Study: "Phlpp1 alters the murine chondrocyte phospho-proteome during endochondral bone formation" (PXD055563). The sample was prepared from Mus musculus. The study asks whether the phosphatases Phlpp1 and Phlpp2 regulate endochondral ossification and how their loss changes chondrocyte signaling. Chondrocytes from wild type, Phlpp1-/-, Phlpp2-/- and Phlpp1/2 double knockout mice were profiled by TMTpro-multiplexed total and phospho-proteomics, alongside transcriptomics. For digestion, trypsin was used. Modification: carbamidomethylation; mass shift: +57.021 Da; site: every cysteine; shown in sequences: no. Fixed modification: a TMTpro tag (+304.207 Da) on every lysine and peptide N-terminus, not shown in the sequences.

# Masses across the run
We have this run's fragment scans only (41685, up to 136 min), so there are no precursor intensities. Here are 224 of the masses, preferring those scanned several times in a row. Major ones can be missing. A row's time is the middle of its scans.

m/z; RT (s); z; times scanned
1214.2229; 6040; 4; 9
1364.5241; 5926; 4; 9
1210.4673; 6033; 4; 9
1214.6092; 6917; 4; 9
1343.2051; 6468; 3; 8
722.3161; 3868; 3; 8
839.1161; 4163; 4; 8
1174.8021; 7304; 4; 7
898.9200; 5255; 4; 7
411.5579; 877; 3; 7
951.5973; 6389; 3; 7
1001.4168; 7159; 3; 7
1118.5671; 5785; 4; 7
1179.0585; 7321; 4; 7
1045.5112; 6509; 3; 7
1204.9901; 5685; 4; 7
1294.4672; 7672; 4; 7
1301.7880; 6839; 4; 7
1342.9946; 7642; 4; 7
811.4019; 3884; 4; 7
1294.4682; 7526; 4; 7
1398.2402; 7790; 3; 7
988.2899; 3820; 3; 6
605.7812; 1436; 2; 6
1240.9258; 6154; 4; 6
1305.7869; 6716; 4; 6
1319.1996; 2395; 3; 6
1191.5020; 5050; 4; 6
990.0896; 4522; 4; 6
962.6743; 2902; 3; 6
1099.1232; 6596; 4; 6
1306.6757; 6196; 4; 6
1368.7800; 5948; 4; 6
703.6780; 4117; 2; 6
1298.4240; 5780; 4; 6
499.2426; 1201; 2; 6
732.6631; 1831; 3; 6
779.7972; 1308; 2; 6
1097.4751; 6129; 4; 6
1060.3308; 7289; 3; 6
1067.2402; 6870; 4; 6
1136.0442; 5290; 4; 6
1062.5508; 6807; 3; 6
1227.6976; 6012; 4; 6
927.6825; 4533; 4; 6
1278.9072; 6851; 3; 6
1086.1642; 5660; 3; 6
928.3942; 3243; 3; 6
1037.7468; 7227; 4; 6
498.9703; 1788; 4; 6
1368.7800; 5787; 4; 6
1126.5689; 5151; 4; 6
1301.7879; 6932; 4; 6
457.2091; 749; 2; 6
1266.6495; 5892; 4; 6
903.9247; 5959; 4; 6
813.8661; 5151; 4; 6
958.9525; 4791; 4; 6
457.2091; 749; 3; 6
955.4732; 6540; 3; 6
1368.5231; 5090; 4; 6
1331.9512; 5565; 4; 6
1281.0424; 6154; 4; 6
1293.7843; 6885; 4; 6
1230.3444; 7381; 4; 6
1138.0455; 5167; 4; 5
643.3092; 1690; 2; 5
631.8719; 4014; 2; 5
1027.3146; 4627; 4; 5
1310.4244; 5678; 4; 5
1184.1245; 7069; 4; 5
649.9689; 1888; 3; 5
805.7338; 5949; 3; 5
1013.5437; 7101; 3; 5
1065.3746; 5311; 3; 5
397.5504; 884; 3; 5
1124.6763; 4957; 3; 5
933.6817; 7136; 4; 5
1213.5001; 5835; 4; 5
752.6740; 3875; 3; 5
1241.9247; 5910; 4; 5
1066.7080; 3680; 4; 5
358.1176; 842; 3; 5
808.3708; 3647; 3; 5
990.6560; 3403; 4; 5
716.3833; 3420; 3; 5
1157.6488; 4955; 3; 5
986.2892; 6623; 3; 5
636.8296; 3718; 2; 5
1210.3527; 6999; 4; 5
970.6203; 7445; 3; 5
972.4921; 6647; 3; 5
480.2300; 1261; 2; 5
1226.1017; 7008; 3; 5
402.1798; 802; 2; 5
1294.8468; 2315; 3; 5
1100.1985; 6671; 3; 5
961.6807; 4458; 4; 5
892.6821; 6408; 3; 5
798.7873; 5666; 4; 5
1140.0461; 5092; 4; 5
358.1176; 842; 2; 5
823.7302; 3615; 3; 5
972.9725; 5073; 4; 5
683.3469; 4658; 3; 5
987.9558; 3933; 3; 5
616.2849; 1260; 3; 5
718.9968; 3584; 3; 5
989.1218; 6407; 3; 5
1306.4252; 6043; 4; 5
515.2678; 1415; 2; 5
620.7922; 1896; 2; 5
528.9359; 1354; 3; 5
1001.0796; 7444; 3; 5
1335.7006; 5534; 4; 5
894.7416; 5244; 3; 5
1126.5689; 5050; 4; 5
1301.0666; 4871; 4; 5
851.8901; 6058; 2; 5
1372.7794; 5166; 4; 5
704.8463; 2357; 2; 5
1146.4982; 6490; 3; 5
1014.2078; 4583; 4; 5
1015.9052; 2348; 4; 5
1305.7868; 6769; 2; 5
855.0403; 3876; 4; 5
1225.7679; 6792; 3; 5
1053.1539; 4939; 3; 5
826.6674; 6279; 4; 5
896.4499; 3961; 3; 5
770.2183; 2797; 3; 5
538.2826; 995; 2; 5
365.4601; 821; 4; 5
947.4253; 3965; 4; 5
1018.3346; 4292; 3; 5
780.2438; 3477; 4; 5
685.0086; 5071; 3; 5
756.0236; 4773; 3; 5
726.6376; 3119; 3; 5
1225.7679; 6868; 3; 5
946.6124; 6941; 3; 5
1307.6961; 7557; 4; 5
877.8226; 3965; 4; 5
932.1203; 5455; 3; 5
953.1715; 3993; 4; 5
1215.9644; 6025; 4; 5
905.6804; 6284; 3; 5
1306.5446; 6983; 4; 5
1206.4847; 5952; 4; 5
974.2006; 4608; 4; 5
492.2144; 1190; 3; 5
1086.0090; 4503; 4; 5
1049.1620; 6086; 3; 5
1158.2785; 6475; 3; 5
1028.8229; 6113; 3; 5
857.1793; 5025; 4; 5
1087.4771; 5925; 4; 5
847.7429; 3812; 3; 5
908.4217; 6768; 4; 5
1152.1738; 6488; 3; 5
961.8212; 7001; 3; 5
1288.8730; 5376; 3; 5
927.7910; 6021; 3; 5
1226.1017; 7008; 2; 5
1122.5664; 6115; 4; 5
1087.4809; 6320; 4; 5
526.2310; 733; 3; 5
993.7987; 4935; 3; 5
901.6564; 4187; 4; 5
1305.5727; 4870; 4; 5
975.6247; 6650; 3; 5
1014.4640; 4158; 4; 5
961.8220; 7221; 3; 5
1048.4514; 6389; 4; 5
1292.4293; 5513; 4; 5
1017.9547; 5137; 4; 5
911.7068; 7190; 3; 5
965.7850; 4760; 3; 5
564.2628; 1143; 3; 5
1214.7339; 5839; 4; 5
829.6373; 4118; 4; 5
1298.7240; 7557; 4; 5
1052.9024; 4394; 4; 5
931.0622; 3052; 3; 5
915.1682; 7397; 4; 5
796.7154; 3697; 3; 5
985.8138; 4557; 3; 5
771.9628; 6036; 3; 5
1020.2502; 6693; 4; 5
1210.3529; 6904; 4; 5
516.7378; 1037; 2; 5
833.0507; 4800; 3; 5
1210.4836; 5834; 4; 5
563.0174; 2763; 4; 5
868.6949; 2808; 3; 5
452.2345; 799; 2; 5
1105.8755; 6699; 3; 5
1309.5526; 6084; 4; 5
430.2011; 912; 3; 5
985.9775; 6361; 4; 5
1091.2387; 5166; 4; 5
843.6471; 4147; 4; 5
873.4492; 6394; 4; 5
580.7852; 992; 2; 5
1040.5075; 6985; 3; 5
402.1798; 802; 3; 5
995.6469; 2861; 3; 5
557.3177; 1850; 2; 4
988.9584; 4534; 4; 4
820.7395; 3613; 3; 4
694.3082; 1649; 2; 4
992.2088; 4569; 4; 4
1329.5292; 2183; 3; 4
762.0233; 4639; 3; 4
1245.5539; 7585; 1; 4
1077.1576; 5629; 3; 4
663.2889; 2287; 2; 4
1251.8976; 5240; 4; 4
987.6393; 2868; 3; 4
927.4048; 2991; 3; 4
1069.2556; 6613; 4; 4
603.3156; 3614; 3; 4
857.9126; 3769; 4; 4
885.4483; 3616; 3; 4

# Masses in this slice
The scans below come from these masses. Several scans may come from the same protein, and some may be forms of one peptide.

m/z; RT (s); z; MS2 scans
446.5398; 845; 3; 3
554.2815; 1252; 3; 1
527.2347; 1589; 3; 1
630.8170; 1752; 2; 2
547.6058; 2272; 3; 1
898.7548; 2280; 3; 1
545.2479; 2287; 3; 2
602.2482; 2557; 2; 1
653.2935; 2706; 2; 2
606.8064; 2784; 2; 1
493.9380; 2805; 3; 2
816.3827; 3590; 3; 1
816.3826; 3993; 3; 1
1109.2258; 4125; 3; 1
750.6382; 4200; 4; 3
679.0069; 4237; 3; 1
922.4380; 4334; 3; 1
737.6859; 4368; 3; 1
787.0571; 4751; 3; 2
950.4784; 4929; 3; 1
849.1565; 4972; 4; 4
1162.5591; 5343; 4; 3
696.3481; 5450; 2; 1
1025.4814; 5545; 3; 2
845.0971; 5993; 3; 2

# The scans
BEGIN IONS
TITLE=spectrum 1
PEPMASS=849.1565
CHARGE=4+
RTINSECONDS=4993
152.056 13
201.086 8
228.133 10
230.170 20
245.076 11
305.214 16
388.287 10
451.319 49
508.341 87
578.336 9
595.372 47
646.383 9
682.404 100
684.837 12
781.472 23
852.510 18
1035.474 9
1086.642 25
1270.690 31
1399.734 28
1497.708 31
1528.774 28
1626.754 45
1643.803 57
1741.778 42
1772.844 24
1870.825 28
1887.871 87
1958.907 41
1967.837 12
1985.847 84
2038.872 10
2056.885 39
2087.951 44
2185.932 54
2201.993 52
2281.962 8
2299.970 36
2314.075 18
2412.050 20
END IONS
Marked peaks: 201.09 is int. AE | 228.13 is int. NL | 245.08 is int. DE | 305.21 is intact tag | 451.32 is y1 | 508.34 is y2 | 595.37 is y3 | 682.40 is y4 | 684.84 is b6 2+ | 781.47 is y5 | 852.51 is y6 | 1086.64 is b4 | 1270.69 is b6-H3PO4 | 1399.73 is b7-H3PO4 | 1497.71 is b7 | 1528.77 is b8-H3PO4 | 1626.75 is b8 | 1643.80 is b9-H3PO4 | 1741.78 is b9 | 1772.84 is b10-H3PO4 | 1870.83 is b10 | 1887.87 is b11-H3PO4 | 1958.91 is b12-H3PO4 | 1967.84 is b11-H2O | 1985.85 is b11 | 2038.87 is b12-H2O | 2056.89 is b12 | 2087.95 is b13-H3PO4 | 2185.93 is b13 | 2201.99 is b14-H3PO4 | 2281.96 is b14-H2O | 2299.97 is b14
Peptide: SKFDS(ph)DEEDEDAENLEAVSSGK, 95%
Source protein: Arginine/serine-rich protein PNISR (Pnisr, A2AJT4)

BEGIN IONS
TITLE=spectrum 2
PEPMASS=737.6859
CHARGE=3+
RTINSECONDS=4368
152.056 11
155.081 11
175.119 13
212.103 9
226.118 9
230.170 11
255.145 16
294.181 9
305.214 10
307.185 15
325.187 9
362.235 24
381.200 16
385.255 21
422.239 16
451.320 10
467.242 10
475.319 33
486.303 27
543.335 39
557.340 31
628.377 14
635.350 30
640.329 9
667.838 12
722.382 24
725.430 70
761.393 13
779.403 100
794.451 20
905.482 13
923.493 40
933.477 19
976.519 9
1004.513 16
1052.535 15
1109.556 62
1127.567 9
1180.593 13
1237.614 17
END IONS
Marked peaks: 155.08 is int. GP | 175.12 is y1 | 212.10 is int. GPG | 226.12 is int. PGA | 255.15 is y2-NH3 | 305.21 is intact tag | 362.24 is b1 | 385.26 is y3 | 475.32 is b2 | 486.30 is y4 | 557.34 is y5 | 628.38 is y6 | 635.35 is b3 | 667.84 is y14-H3PO4 2+ | 722.38 is b4 | 725.43 is y7 | 761.39 is b5-H2O | 779.40 is b5 | 794.45 is y8-H3PO4 | 905.48 is a7 | 923.49 is y9-H3PO4 | 933.48 is b7 | 976.52 is a8 | 1004.51 is b8 | 1052.54 is y10-H3PO4 | 1109.56 is y11-H3PO4 | 1180.59 is y12-H3PO4 | 1237.61 is y13-H3PO4
Peptide: GLCSGPGAGEES(ph)PAATLPR, 99%
Source protein: Membrane-associated progesterone receptor component 2 (Pgrmc2, Q80UU9)

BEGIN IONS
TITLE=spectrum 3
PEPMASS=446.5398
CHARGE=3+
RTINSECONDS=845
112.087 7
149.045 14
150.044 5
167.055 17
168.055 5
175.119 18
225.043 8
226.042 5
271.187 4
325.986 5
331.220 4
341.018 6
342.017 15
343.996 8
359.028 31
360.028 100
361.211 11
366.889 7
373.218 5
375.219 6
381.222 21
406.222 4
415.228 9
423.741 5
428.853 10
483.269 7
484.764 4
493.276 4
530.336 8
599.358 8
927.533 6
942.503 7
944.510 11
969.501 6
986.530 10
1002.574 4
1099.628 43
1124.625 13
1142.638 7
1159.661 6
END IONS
Marked peaks: 112.09 is Imm-R-NH3 | 175.12 is y1 | 331.22 is y2 | 530.34 is b2-H3PO4
Peptide: S(ph)RS(ph)PDRR, 90%
Source protein: Isoform 2 of RNA-binding protein 8A (Rbm8a, Q9CWZ3-2) (or a close relative)

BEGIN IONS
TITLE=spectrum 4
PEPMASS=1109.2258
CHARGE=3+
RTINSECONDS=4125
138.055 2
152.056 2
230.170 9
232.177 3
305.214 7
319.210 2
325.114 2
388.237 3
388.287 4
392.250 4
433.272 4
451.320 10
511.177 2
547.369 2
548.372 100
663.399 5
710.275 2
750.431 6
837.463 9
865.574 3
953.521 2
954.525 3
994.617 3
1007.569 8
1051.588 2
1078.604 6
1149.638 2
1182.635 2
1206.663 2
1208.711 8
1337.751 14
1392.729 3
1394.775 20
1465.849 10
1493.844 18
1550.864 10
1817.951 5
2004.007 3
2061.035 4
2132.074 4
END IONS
Marked peaks: 305.21 is intact tag | 433.27 is b1 | 451.32 is y1 | 548.37 is y2 | 663.40 is y3 | 750.43 is y4 | 837.46 is y5 | 865.57 is b2 | 994.62 is b3 | 1007.57 is y7 | 1078.60 is y8 | 1149.64 is y9 | 1206.66 is y10 | 1208.71 is b5 | 1337.75 is b6 | 1392.73 is y12 | 1394.78 is b7 | 1465.85 is a8 | 1493.84 is b8 | 1550.86 is b9
Peptide: QKEDVEGVGTS(ph)DGEGAAGLSSDPK, 70% or QKEDVEGVGT(ph)SDGEGAAGLSSDPK, 30%
Source protein: Anaphase-promoting complex subunit CDC26 (Cdc26, Q99JP4)

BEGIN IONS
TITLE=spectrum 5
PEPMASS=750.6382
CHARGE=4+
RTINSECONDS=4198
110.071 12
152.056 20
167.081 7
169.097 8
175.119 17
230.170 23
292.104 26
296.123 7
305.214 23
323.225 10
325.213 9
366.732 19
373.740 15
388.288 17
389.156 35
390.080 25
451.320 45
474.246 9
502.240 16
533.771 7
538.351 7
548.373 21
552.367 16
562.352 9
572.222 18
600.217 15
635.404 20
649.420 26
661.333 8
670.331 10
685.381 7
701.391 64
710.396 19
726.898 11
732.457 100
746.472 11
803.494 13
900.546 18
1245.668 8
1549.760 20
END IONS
Marked peaks: 305.21 is intact tag | 325.21 is y3 2+ | 373.74 is y4 2+ | 451.32 is y1 | 533.77 is b6-H2O 2+ | 552.37 is y2 | 649.42 is y3 | 661.33 is b9-H2O 2+ | 670.33 is b9 2+ | 685.38 is b10-H3PO4 2+ | 746.47 is y4 | 803.49 is y5
Peptide: RSLQS(ph)QPGTQTLAEAEDGPPTK, 55% or RSLQSQPGT(ph)QTLAEAEDGPPTK, 25% or RS(ph)LQSQPGTQTLAEAEDGPPTK, 10%
Source protein: Target of EGR1 protein 1 (Toe1, Q9D2E2)

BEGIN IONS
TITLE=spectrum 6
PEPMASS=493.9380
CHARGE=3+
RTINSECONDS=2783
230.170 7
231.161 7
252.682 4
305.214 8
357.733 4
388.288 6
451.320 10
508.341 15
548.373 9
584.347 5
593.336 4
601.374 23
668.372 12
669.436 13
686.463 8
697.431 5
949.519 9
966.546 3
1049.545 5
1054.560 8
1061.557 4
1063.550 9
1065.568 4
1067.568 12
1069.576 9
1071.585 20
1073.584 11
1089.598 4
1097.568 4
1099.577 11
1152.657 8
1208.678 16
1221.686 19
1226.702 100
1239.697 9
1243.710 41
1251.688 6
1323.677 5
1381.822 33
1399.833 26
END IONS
Marked peaks: 231.16 is b1 2+ | 305.21 is intact tag | 357.73 is b4-H3PO4 2+ | 451.32 is y1 | 508.34 is y2 | 601.37 is b3-H3PO4 | 668.37 is y3
Peptide: RAS(ph)LCGK, 90%
Source protein: Kinesin light chain (Klc1, Q7M6Z7)

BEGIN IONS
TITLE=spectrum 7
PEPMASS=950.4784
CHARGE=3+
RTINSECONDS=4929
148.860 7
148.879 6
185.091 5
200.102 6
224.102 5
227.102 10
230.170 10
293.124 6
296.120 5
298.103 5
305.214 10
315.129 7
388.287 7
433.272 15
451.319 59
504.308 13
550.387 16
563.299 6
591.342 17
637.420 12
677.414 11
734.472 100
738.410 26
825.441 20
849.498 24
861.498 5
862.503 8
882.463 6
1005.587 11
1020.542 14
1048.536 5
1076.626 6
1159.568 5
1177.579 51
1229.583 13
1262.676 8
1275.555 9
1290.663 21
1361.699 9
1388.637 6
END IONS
Marked peaks: 185.09 is int. PS | 200.10 is int. AQ | 227.10 is int. PE | 305.21 is intact tag | 315.13 is int. QGE | 433.27 is b1 | 451.32 is y1 | 504.31 is b2 | 550.39 is y2 | 591.34 is b3 | 637.42 is y3 | 734.47 is y4 | 738.41 is b4 | 825.44 is b5 | 849.50 is y5 | 882.46 is b6 | 1005.59 is y7 | 1048.54 is b8-H3PO4 | 1076.63 is y8 | 1177.58 is b9-H3PO4 | 1275.56 is b9 | 1290.66 is b10-H3PO4 | 1361.70 is b11-H3PO4 | 1388.64 is b10
Peptide: QASFSGS(ph)PEIAQGEAGVDPSVK, 99%
Source protein: Transcription factor HIVEP2 (Hivep2, Q3UHF7)

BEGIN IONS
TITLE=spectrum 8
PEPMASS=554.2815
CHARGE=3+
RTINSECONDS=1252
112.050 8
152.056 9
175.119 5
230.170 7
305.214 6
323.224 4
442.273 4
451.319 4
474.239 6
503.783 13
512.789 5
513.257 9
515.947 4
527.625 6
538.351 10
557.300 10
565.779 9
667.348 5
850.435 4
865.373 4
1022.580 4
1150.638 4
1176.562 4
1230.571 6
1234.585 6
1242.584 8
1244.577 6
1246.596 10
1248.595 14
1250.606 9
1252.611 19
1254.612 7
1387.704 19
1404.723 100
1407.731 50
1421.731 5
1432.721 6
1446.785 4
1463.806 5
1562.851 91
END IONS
Marked peaks: 305.21 is intact tag | 442.27 is b1 | 451.32 is y1 | 503.78 is y6-H3PO4 2+ | 513.26 is b6-H3PO4 2+ | 538.35 is y2 | 557.30 is b2
Peptide: HDS(ph)RQDSK, 90%
Source protein: Arginine/serine-rich protein PNISR (Pnisr, A2AJT4)

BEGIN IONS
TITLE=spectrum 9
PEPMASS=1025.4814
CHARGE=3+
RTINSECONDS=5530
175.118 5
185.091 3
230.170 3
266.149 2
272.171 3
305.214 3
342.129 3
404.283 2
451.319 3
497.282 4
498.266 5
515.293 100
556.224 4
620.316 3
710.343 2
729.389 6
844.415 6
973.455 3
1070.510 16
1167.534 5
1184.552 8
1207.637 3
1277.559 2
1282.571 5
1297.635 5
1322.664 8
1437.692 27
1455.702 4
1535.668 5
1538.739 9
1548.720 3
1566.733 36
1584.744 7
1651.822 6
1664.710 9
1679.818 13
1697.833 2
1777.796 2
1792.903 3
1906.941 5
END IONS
Marked peaks: 175.12 is y1 | 185.09 is int. PS | 305.21 is intact tag | 342.13 is int. PED | 497.28 is y5-H2O | 498.27 is y5-NH3 | 515.29 is y5 | 556.22 is int. PEDVD | 729.39 is y7 | 844.42 is y8 | 973.46 is y9 | 1070.51 is y10 | 1167.53 is y11-NH3 | 1184.55 is y11 | 1207.64 is b8-H3PO4 | 1297.64 is y12 | 1322.66 is b9-H3PO4 | 1437.69 is b10-H3PO4 | 1535.67 is b10 | 1566.73 is b11-H3PO4 | 1664.71 is b11 | 1679.82 is b12-H3PO4 | 1777.80 is b12 | 1792.90 is b13-H3PO4 | 1906.94 is b14-H3PO4
Peptide: NSRVTFS(ph)EDDEIINPEDVDPSVGR, 45% or NSRVT(ph)FSEDDEIINPEDVDPSVGR, 25% or NS(ph)RVTFSEDDEIINPEDVDPSVGR, 25%
Source protein: Nuclear inhibitor of protein phosphatase 1 (Ppp1r8, Q8R3G1)

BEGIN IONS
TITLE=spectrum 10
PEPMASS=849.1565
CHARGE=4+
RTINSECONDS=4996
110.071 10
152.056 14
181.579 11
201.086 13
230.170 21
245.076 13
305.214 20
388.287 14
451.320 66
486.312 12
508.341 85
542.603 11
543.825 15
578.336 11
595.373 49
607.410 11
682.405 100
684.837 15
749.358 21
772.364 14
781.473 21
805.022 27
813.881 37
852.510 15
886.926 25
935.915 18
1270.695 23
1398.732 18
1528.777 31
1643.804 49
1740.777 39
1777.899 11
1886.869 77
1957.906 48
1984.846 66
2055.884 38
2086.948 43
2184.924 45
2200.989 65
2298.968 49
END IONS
Same precursor as scan 1 and at about the same time. The peaks in common include scan 1's b6 2+, y1, y2, y3, y4, y5 and y6.
Marked peaks: 201.09 is int. AE | 245.08 is int. DE | 305.21 is intact tag | 451.32 is y1 | 486.31 is b3 2+ | 508.34 is y2 | 543.83 is b4 2+ | 595.37 is y3 | 682.41 is y4 | 684.84 is b6 2+ | 749.36 is b7 2+ | 781.47 is y5 | 813.88 is b8 2+ | 852.51 is y6 | 886.93 is b10-H3PO4 2+ | 935.92 is b10 2+ | 1270.70 is b6-H3PO4 | 1528.78 is b8-H3PO4 | 1643.80 is b9-H3PO4
Peptide: SKFDS(ph)DEEDEDAENLEAVSSGK, 95%
Source protein: Arginine/serine-rich protein PNISR (Pnisr, A2AJT4)

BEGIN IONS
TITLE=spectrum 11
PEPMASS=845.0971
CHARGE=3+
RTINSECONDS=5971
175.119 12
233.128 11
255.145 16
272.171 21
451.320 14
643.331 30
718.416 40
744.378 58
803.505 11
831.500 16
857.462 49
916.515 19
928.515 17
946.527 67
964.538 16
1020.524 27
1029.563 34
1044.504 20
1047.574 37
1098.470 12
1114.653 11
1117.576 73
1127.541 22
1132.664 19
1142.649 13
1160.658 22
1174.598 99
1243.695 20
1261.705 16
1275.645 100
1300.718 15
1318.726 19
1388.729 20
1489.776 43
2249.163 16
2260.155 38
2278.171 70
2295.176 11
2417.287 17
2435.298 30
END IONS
Marked peaks: 175.12 is y1 | 255.15 is y2-NH3 | 272.17 is y2 | 643.33 is y5 | 718.42 is b4-H3PO4 | 744.38 is y6 | 831.50 is b5-H3PO4 | 857.46 is y7 | 946.53 is b6-H3PO4 | 1020.52 is y8 | 1044.50 is b6 | 1047.57 is b7-H3PO4 | 1117.58 is y9 | 1127.54 is b7-H2O | 1160.66 is b8-H3PO4 | 1174.60 is y10 | 1261.71 is b9-H3PO4 | 1275.65 is y11 | 1318.73 is b10-H3PO4 | 1388.73 is y12 | 1489.78 is y13
Peptide: RTSS(ph)LDTITGPYLTGQWPR, 50% or RTS(ph)SLDTITGPYLTGQWPR, 30% or RT(ph)SSLDTITGPYLTGQWPR, 15%
Source protein: Glucocorticoid-induced transcript 1 protein (Glcci1, Q8K3I9)

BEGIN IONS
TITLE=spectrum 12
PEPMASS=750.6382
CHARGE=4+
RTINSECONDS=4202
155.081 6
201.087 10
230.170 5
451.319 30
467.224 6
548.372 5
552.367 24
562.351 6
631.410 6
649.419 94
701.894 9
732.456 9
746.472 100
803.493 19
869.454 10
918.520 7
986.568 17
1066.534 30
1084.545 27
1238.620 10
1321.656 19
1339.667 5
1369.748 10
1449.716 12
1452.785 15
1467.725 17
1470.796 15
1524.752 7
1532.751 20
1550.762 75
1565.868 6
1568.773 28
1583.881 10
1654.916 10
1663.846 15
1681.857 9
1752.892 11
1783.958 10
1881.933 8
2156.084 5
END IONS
Marked peaks: 155.08 is int. PG | 201.09 is int. AE | 451.32 is y1 | 552.37 is y2 | 631.41 is y3-H2O | 649.42 is y3 | 746.47 is y4 | 803.49 is y5 | 869.45 is b4 | 918.52 is y6 | 986.57 is b6-H3PO4 | 1066.53 is b6-H2O | 1084.55 is b6 | 1238.62 is b8 | 1321.66 is b9-H2O | 1339.67 is b9 | 1369.75 is b10-H3PO4 | 1449.72 is b10-H2O | 1467.73 is b10 | 1470.80 is b11-H3PO4 | 1550.76 is b11-H2O | 1568.77 is b11 | 1583.88 is b12-H3PO4 | 1654.92 is b13-H3PO4 | 1663.85 is b12-H2O | 1681.86 is b12 | 1752.89 is b13 | 1783.96 is b14-H3PO4 | 1881.93 is b14 | 2156.08 is b18-H3PO4
Peptide: RS(ph)LQSQPGTQTLAEAEDGPPTK, 90% or RSLQS(ph)QPGTQTLAEAEDGPPTK, 5%
Source protein: Target of EGR1 protein 1 (Toe1, Q9D2E2)

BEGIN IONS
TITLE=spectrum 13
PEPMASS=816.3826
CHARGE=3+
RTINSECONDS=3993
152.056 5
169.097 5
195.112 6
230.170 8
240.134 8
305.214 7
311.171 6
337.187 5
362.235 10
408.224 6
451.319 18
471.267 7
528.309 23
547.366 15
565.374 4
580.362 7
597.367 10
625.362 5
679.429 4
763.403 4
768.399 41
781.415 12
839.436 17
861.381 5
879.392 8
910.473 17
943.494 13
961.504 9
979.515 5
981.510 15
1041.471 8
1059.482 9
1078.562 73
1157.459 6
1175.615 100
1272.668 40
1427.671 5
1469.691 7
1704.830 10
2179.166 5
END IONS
Marked peaks: 169.10 is int. PA | 195.11 is int. PP | 240.13 is int. PAA | 305.21 is intact tag | 311.17 is int. PAAA | 337.19 is int. PPAA | 362.24 is b1 | 408.22 is int. PPAAA | 471.27 is y4 | 528.31 is b3-H3PO4 | 625.36 is b4-H3PO4 | 768.40 is y7 | 839.44 is y8 | 879.39 is b6-H3PO4 | 910.47 is y9 | 981.51 is y10 | 1078.56 is y11 | 1157.46 is b8-H2O | 1175.62 is y12 | 1272.67 is y13
Peptide: GPS(ph)PSS(ph)PTPPPAAAPAEQAPR, 75% or GPS(ph)PS(ph)SPTPPPAAAPAEQAPR, 15%
Source protein: Glucocorticoid-induced transcript 1 protein (Glcci1, Q8K3I9)

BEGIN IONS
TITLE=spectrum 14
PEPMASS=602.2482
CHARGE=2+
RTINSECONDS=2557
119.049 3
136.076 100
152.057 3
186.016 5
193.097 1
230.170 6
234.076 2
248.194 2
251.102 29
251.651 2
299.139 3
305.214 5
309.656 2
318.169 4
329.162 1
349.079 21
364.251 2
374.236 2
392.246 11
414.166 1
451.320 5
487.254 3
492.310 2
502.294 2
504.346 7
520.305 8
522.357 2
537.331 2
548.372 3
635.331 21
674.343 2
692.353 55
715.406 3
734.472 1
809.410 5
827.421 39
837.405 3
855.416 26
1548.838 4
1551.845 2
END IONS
Marked peaks: 136.08 is Imm-Y | 186.02 is y1 | 251.10 is y2-H3PO4 | 305.21 is intact tag | 349.08 is y2 | 364.25 is a1 | 392.25 is b1 | 414.17 is y3-H3PO4 | 492.31 is a2 | 502.29 is b2-H2O | 520.31 is b2 | 635.33 is b3 | 674.34 is b4-H2O | 692.35 is b4 | 827.42 is a5 | 837.41 is b5-H2O | 855.42 is b5
Peptide: SQDGYYS(ph), 99%
Source protein: ATP-dependent DNA/RNA helicase DHX36 (Dhx36, Q8VHK9)

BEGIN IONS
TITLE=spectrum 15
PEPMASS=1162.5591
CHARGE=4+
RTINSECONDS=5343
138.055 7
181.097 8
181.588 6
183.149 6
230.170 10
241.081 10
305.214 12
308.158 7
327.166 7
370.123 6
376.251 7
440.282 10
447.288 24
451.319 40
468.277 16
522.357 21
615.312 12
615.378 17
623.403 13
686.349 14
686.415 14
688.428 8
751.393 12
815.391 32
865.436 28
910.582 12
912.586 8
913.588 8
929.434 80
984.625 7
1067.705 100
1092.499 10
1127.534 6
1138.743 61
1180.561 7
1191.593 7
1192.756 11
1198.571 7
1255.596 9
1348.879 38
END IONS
Marked peaks: no ion series assigned
Peptide: unassigned

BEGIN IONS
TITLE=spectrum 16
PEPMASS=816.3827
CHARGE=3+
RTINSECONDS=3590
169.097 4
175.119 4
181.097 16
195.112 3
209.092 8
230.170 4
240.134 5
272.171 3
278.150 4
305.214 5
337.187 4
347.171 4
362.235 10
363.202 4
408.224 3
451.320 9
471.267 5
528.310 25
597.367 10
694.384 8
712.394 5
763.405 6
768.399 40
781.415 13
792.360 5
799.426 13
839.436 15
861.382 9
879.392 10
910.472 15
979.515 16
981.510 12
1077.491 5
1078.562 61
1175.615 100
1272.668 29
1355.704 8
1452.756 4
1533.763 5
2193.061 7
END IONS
Marked peaks: 169.10 is int. PA | 175.12 is y1 | 195.11 is int. PP | 240.13 is int. PAA | 272.17 is y2 | 305.21 is intact tag | 337.19 is int. PPAA | 362.24 is b1 | 363.20 is int. PPPA | 408.22 is int. PPAAA | 471.27 is y4 | 528.31 is b3-H3PO4 | 712.39 is b5-H3PO4 | 768.40 is y7 | 792.36 is b5-H2O | 799.43 is b6-H3PO4 | 839.44 is y8 | 879.39 is b6-H2O | 910.47 is y9 | 981.51 is y10 | 1077.49 is b8-H3PO4 | 1078.56 is y11 | 1175.62 is y12 | 1272.67 is y13 | 1355.70 is y14-H3PO4 | 1452.76 is y15-H3PO4
Peptide: GPS(ph)PSSPT(ph)PPPAAAPAEQAPR, 95%
Source protein: Glucocorticoid-induced transcript 1 protein (Glcci1, Q8K3I9)

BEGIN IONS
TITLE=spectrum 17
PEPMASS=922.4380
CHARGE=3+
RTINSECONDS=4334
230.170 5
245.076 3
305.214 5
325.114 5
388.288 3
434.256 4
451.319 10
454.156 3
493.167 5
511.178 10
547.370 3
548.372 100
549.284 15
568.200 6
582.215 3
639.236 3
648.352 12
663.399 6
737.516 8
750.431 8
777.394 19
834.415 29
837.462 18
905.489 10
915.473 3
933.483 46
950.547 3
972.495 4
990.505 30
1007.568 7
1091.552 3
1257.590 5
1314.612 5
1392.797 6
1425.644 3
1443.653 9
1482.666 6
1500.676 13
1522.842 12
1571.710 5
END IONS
Marked peaks: 305.21 is intact tag | 434.26 is b1 | 451.32 is y1 | 548.37 is y2 | 549.28 is b2 | 648.35 is b3 | 663.40 is y3 | 750.43 is y4 | 777.39 is b4 | 834.42 is b5 | 837.46 is y5 | 905.49 is a6 | 915.47 is b6-H2O | 933.48 is b6 | 950.55 is y6 | 972.50 is b7-H2O | 990.51 is b7 | 1007.57 is y7 | 1091.55 is b8
Peptide: EDVEGVGTS(ph)DGEGAAGLSSDPK, 98%
Source protein: Anaphase-promoting complex subunit CDC26 (Cdc26, Q99JP4)

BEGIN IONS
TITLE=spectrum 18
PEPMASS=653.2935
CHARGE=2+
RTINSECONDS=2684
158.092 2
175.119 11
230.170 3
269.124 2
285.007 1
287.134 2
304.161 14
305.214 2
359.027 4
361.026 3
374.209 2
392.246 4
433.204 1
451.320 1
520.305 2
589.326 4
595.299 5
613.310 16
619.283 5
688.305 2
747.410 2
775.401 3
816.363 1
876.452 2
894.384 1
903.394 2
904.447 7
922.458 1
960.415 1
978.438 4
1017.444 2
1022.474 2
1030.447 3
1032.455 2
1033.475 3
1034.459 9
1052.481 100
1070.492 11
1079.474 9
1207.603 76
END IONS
Marked peaks: 158.09 is y1-NH3 | 175.12 is y1 | 287.13 is y2-NH3 | 304.16 is y2 | 305.21 is intact tag | 392.25 is b1 | 433.20 is y3 | 520.31 is b2 | 589.33 is b3-H3PO4 | 619.28 is y4 | 688.31 is y5-H3PO4 | 775.40 is b4-H3PO4 | 816.36 is y6-H3PO4 | 904.45 is b5-H3PO4
Peptide: SQS(ph)WEER, 99%
Source protein: GRB10-interacting GYF protein 2 (Gigyf2, Q6Y7W8)

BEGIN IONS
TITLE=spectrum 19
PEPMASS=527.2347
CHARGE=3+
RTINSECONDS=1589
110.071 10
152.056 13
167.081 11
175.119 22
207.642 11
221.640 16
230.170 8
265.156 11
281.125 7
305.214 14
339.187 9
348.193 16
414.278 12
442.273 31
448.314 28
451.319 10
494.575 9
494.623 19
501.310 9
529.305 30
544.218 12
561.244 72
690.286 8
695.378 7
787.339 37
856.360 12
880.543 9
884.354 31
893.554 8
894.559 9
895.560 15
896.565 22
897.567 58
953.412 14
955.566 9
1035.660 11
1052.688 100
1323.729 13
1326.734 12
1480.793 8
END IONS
Marked peaks: 110.07 is Imm-H | 175.12 is y1 | 221.64 is b1 2+ | 265.16 is b2 2+ | 281.13 is y4 2+ | 305.21 is intact tag | 348.19 is b4-H3PO4 2+ | 414.28 is a1 | 442.27 is b1 | 494.58 is precursor-H3PO4 3+ | 501.31 is a2 | 529.31 is b2 | 544.22 is y4-NH3 | 561.24 is y4 | 690.29 is y5 | 695.38 is b4-H3PO4 | 787.34 is y6 | 856.36 is y7-H3PO4 | 953.41 is y8-H3PO4
Peptide: HSPS(ph)PEPCER, 99%
Source protein: Deubiquitinase MYSM1 (Mysm1, Q69Z66)

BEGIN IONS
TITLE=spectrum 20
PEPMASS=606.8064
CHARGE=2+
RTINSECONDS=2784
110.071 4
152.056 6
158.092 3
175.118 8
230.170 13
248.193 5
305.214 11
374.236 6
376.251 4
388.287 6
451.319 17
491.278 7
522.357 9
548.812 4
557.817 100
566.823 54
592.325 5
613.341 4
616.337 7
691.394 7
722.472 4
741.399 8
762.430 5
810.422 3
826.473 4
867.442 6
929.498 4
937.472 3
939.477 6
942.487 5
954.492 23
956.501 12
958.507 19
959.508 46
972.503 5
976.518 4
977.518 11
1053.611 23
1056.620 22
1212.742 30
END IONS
Marked peaks: 158.09 is y1-NH3 | 175.12 is y1 | 305.21 is intact tag | 557.82 is precursor-H3PO4 2+ | 613.34 is y7 | 616.34 is b5-H3PO4 | 741.40 is y9 | 826.47 is b7-H3PO4
Peptide: S(ph)GAGGPLGGR, 99%
Source protein: Prostate tumor-overexpressed gene 1 protein homolog (Ptov1, Q91VU8)

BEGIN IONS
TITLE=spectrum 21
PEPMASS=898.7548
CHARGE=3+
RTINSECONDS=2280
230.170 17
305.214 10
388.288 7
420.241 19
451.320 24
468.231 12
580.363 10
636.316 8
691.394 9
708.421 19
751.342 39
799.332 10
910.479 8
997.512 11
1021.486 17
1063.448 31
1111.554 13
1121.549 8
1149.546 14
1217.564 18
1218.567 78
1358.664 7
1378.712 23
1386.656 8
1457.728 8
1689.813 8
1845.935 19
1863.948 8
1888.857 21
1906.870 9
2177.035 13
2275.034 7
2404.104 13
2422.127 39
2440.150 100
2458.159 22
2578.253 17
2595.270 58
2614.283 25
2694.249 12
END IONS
Marked peaks: 305.21 is intact tag | 420.24 is b1 | 451.32 is y1 | 580.36 is y2 | 636.32 is b3 | 691.39 is y3-NH3 | 708.42 is y3 | 751.34 is b4 | 910.48 is y5 | 997.51 is y6 | 1021.49 is b6 | 1111.55 is y7 | 1121.55 is a7 | 1149.55 is b7 | 1218.57 is b8-H3PO4 | 1378.71 is y10 | 1386.66 is b10-H3PO4 | 1845.94 is y14-H3PO4 | 1888.86 is b15-H3PO4 | 2177.04 is y17-H3PO4 | 2275.03 is y17 | 2694.25 is precursor
Peptide: DSEDNRQS(ph)PAVNSSDQEK, 99%
Source protein: RAB11-binding protein RELCH (Relch, Q148V7)

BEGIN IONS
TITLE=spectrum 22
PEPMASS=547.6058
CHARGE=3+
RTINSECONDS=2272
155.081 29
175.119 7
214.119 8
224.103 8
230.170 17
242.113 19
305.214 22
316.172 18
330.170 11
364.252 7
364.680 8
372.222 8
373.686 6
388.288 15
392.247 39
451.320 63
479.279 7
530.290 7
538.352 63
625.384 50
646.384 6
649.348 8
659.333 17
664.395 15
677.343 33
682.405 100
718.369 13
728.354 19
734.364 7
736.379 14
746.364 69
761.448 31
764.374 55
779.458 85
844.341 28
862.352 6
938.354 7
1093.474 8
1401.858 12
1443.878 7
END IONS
Marked peaks: 155.08 is int. PG | 224.10 is int. SPG-H2O | 242.11 is int. SPG | 305.21 is intact tag | 364.25 is a1 | 392.25 is b1 | 451.32 is y1 | 479.28 is b2 | 538.35 is y2 | 625.38 is y3 | 664.40 is y4-H2O | 677.34 is b4-H3PO4 | 682.41 is y4 | 761.45 is y5-H2O | 764.37 is b5-H3PO4 | 779.46 is y5 | 844.34 is b5-H2O | 862.35 is b5
Peptide: SSS(ph)ESPGSSK, 85% or SSSES(ph)PGSSK, 10%
Source protein: Arginine/serine-rich protein PNISR (Pnisr, A2AJT4)

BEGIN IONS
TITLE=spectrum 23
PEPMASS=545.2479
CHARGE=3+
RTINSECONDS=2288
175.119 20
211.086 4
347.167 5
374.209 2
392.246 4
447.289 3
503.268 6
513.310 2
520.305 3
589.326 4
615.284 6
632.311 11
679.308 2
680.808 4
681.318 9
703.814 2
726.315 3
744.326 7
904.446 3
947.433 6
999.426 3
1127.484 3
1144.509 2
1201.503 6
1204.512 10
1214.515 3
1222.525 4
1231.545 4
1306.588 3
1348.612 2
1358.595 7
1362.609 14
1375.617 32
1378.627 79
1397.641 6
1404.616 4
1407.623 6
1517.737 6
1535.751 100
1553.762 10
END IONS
Against scan 18, this peptide measures about 328.15 Da heavier. Shared peaks include that scan's b1, b2 and y1. Shifted by that mass: scan 18's y2 to 632.31 (y5 here), y4 to 947.43 (y7 here).
Marked peaks: 175.12 is y1 | 347.17 is y3 | 392.25 is b1 | 503.27 is y4 | 520.31 is b2 | 589.33 is b3-H3PO4 | 615.28 is y5-NH3 | 632.31 is y5 | 681.32 is b9-H3PO4 2+ | 744.33 is y6-NH3 | 904.45 is b5-H3PO4 | 947.43 is y7 | 1144.51 is y9-H3PO4
Peptide: SQS(ph)WEERGDR, 99%
Source protein: GRB10-interacting GYF protein 2 (Gigyf2, Q6Y7W8)

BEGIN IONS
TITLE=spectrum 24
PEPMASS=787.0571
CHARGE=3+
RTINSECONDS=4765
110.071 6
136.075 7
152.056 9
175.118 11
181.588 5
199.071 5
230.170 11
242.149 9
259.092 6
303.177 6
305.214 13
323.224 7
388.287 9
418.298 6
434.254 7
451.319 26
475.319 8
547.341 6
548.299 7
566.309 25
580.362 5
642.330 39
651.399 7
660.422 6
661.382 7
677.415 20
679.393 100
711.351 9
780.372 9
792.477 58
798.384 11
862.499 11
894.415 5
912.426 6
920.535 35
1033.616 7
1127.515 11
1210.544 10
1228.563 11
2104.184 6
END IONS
Marked peaks: 175.12 is y1 | 242.15 is int. IQ | 303.18 is y2 | 305.21 is intact tag | 548.30 is b3-H2O | 566.31 is b3 | 642.33 is y5 | 651.40 is a4 | 661.38 is b4-H2O | 679.39 is b4 | 711.35 is y6-H3PO4 | 792.48 is b5 | 798.38 is y7-H3PO4 | 912.43 is y8-H3PO4 | 920.54 is b6 | 1033.62 is b7 | 1127.52 is y10-H3PO4 | 1228.56 is y11-H3PO4
Peptide: SSSLIQLTSQNSS(ph)PNQQR, 95%
Source protein: Cleavage and polyadenylation specificity factor subunit 4 (Cpsf4, E0CXT7)

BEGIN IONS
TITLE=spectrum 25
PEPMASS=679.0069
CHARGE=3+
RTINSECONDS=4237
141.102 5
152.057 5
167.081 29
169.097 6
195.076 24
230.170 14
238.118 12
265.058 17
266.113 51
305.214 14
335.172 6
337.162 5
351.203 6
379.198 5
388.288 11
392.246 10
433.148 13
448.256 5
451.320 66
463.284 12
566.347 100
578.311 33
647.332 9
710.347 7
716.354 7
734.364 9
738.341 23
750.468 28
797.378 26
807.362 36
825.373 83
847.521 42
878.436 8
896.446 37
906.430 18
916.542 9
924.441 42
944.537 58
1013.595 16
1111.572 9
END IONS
Marked peaks: 141.10 is int. PA-CO | 169.10 is int. PA | 265.06 is int. PS(ph) | 305.21 is intact tag | 392.25 is b1 | 433.15 is int. PS(ph)PA | 451.32 is y1 | 463.28 is b2 | 566.35 is y2 | 578.31 is b3 | 710.35 is a4 | 738.34 is b4 | 750.47 is y4 | 797.38 is a5 | 807.36 is b5-H2O | 825.37 is b5 | 847.52 is y5 | 896.45 is a6 | 906.43 is b6-H2O | 916.54 is y6-H3PO4 | 924.44 is b6 | 1013.60 is y7-H3PO4 | 1111.57 is y7
Peptide: SADCSVPS(ph)PALDK, 99%
Source protein: Protein CBFA2T2 (Cbfa2t2, O70374)

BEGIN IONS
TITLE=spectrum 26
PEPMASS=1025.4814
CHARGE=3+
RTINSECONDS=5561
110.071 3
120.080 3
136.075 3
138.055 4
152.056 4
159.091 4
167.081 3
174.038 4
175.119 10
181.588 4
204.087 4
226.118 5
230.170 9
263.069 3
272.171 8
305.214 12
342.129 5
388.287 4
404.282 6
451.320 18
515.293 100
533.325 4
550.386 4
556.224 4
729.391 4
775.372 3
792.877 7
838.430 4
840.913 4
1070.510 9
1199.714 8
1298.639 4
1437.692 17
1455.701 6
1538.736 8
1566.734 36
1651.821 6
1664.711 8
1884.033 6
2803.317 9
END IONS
Marked peaks: 120.08 is Imm-F | 175.12 is y1 | 305.21 is intact tag | 342.13 is int. PED | 515.29 is y5 | 556.22 is int. PEDVD | 729.39 is y7 | 1070.51 is y10 | 1437.69 is b10-H3PO4 | 1566.73 is b11-H3PO4 | 1664.71 is b11
Peptide: NSRVTFS(ph)EDDEIINPEDVDPSVGR, 45% or NSRVT(ph)FSEDDEIINPEDVDPSVGR, 25% or NS(ph)RVTFSEDDEIINPEDVDPSVGR, 20%
Source protein: Nuclear inhibitor of protein phosphatase 1 (Ppp1r8, Q8R3G1)

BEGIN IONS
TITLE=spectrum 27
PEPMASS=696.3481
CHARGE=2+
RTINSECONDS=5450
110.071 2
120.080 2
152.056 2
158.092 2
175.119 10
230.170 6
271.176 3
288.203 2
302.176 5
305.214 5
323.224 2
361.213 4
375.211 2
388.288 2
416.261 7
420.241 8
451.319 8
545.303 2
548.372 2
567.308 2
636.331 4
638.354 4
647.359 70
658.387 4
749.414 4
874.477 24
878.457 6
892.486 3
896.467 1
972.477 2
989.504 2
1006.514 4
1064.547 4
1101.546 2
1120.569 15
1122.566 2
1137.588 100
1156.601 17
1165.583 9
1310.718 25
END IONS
Marked peaks: 120.08 is Imm-F | 158.09 is y1-NH3 | 175.12 is y1 | 271.18 is y2-NH3 | 288.20 is y2 | 305.21 is intact tag | 416.26 is y3 | 420.24 is b1 | 545.30 is y4 | 567.31 is b2 | 636.33 is b3-H3PO4 | 647.36 is precursor-H3PO4 2+ | 658.39 is y5 | 749.41 is b4-H3PO4 | 874.48 is y7-H3PO4 | 878.46 is b5-H3PO4 | 1006.51 is b6-H3PO4
Peptide: DFS(ph)LEQLR, 99%
Source protein: Membrane-associated progesterone receptor component 2 (Pgrmc2, Q80UU9)

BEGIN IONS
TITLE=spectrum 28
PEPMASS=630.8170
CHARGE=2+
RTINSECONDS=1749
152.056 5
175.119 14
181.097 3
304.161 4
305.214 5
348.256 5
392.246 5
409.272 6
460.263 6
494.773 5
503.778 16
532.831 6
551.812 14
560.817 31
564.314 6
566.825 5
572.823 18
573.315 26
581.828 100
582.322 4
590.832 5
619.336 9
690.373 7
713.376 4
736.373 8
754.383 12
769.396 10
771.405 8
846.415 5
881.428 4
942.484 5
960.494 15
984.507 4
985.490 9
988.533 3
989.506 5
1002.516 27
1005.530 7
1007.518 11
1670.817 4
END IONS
Marked peaks: 175.12 is y1 | 304.16 is y2 | 305.21 is intact tag | 392.25 is b1 | 460.26 is y3 | 494.77 is b6-H3PO4 2+ | 581.83 is precursor-H3PO4 2+ | 771.41 is y6-H3PO4 | 988.53 is b6-H3PO4
Peptide: SS(ph)IERER, 50% or another sequence or form, 50%
Source protein: Arginine/serine-rich protein PNISR (Pnisr, A2AJT4) (or a close relative), if the peptide is right

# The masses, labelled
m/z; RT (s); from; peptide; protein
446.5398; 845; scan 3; S(ph)RS(ph)PDRR; Rbm8a (or a close relative)
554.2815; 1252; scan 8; HDS(ph)RQDSK; Pnisr
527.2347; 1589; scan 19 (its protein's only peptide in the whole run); HSPS(ph)PEPCER; Mysm1 (rests on one peptide)
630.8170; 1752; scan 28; SS(ph)IERER (uncertain); Pnisr (or a close relative), if the peptide is right
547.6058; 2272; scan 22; SSS(ph)ESPGSSK (site uncertain); Pnisr
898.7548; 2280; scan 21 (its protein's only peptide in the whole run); DSEDNRQS(ph)PAVNSSDQEK; Relch (rests on one peptide)
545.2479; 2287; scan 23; SQS(ph)WEERGDR; Gigyf2
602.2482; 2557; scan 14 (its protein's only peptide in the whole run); SQDGYYS(ph); Dhx36 (rests on one peptide)
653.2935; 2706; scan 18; SQS(ph)WEER; Gigyf2
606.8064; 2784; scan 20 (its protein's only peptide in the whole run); S(ph)GAGGPLGGR; Ptov1 (rests on one peptide)
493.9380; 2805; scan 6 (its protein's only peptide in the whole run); RAS(ph)LCGK; Klc1 (rests on one peptide)
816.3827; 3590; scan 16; GPS(ph)PSSPT(ph)PPPAAAPAEQAPR; Glcci1
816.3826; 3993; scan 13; GPS(ph)PSS(ph)PTPPPAAAPAEQAPR (site uncertain); Glcci1
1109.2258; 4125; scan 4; QKEDVEGVGTS(ph)DGEGAAGLSSDPK (site uncertain); Cdc26
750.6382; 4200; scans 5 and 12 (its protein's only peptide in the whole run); RS(ph)LQSQPGTQTLAEAEDGPPTK (site uncertain); Toe1 (rests on one peptide)
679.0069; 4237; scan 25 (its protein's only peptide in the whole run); SADCSVPS(ph)PALDK; Cbfa2t2 (rests on one peptide)
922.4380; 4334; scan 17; EDVEGVGTS(ph)DGEGAAGLSSDPK; Cdc26
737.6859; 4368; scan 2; GLCSGPGAGEES(ph)PAATLPR; Pgrmc2
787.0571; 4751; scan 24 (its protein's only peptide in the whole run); SSSLIQLTSQNSS(ph)PNQQR; Cpsf4 (rests on one peptide)
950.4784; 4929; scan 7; QASFSGS(ph)PEIAQGEAGVDPSVK; Hivep2
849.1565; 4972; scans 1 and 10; SKFDS(ph)DEEDEDAENLEAVSSGK; Pnisr
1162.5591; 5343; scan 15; unknown; -
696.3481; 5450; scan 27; DFS(ph)LEQLR; Pgrmc2
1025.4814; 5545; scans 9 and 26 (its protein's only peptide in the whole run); NSRVTFS(ph)EDDEIINPEDVDPSVGR (site uncertain); Ppp1r8 (rests on one peptide)
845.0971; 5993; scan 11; RTSS(ph)LDTITGPYLTGQWPR (site uncertain); Glcci1

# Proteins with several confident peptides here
- Scans 1, 8, 10 and 22: 3 peptides of Arginine/serine-rich protein PNISR (Pnisr, A2AJT4). These scans cover residues 286-307, 734-741 and 760-769 of its 805 residues. Scan 28 may belong here too.
- Scans 2 and 27: 2 peptides of Membrane-associated progesterone receptor component 2 (Pgrmc2, Q80UU9). These scans cover residues 73-91 and 96-103 of its 217 residues.
- Scans 4 and 17: 2 peptides of Anaphase-promoting complex subunit CDC26 (Cdc26, Q99JP4). These scans cover residues 32-55 of its 85 residues.
- Scans 11, 13 and 16: 2 peptides of Glucocorticoid-induced transcript 1 protein (Glcci1, Q8K3I9). These scans cover residues 94-114 and 160-178 of its 537 residues.
- Scans 18 and 23: 2 peptides of GRB10-interacting GYF protein 2 (Gigyf2, Q6Y7W8). These scans cover residues 159-168 of its 1291 residues.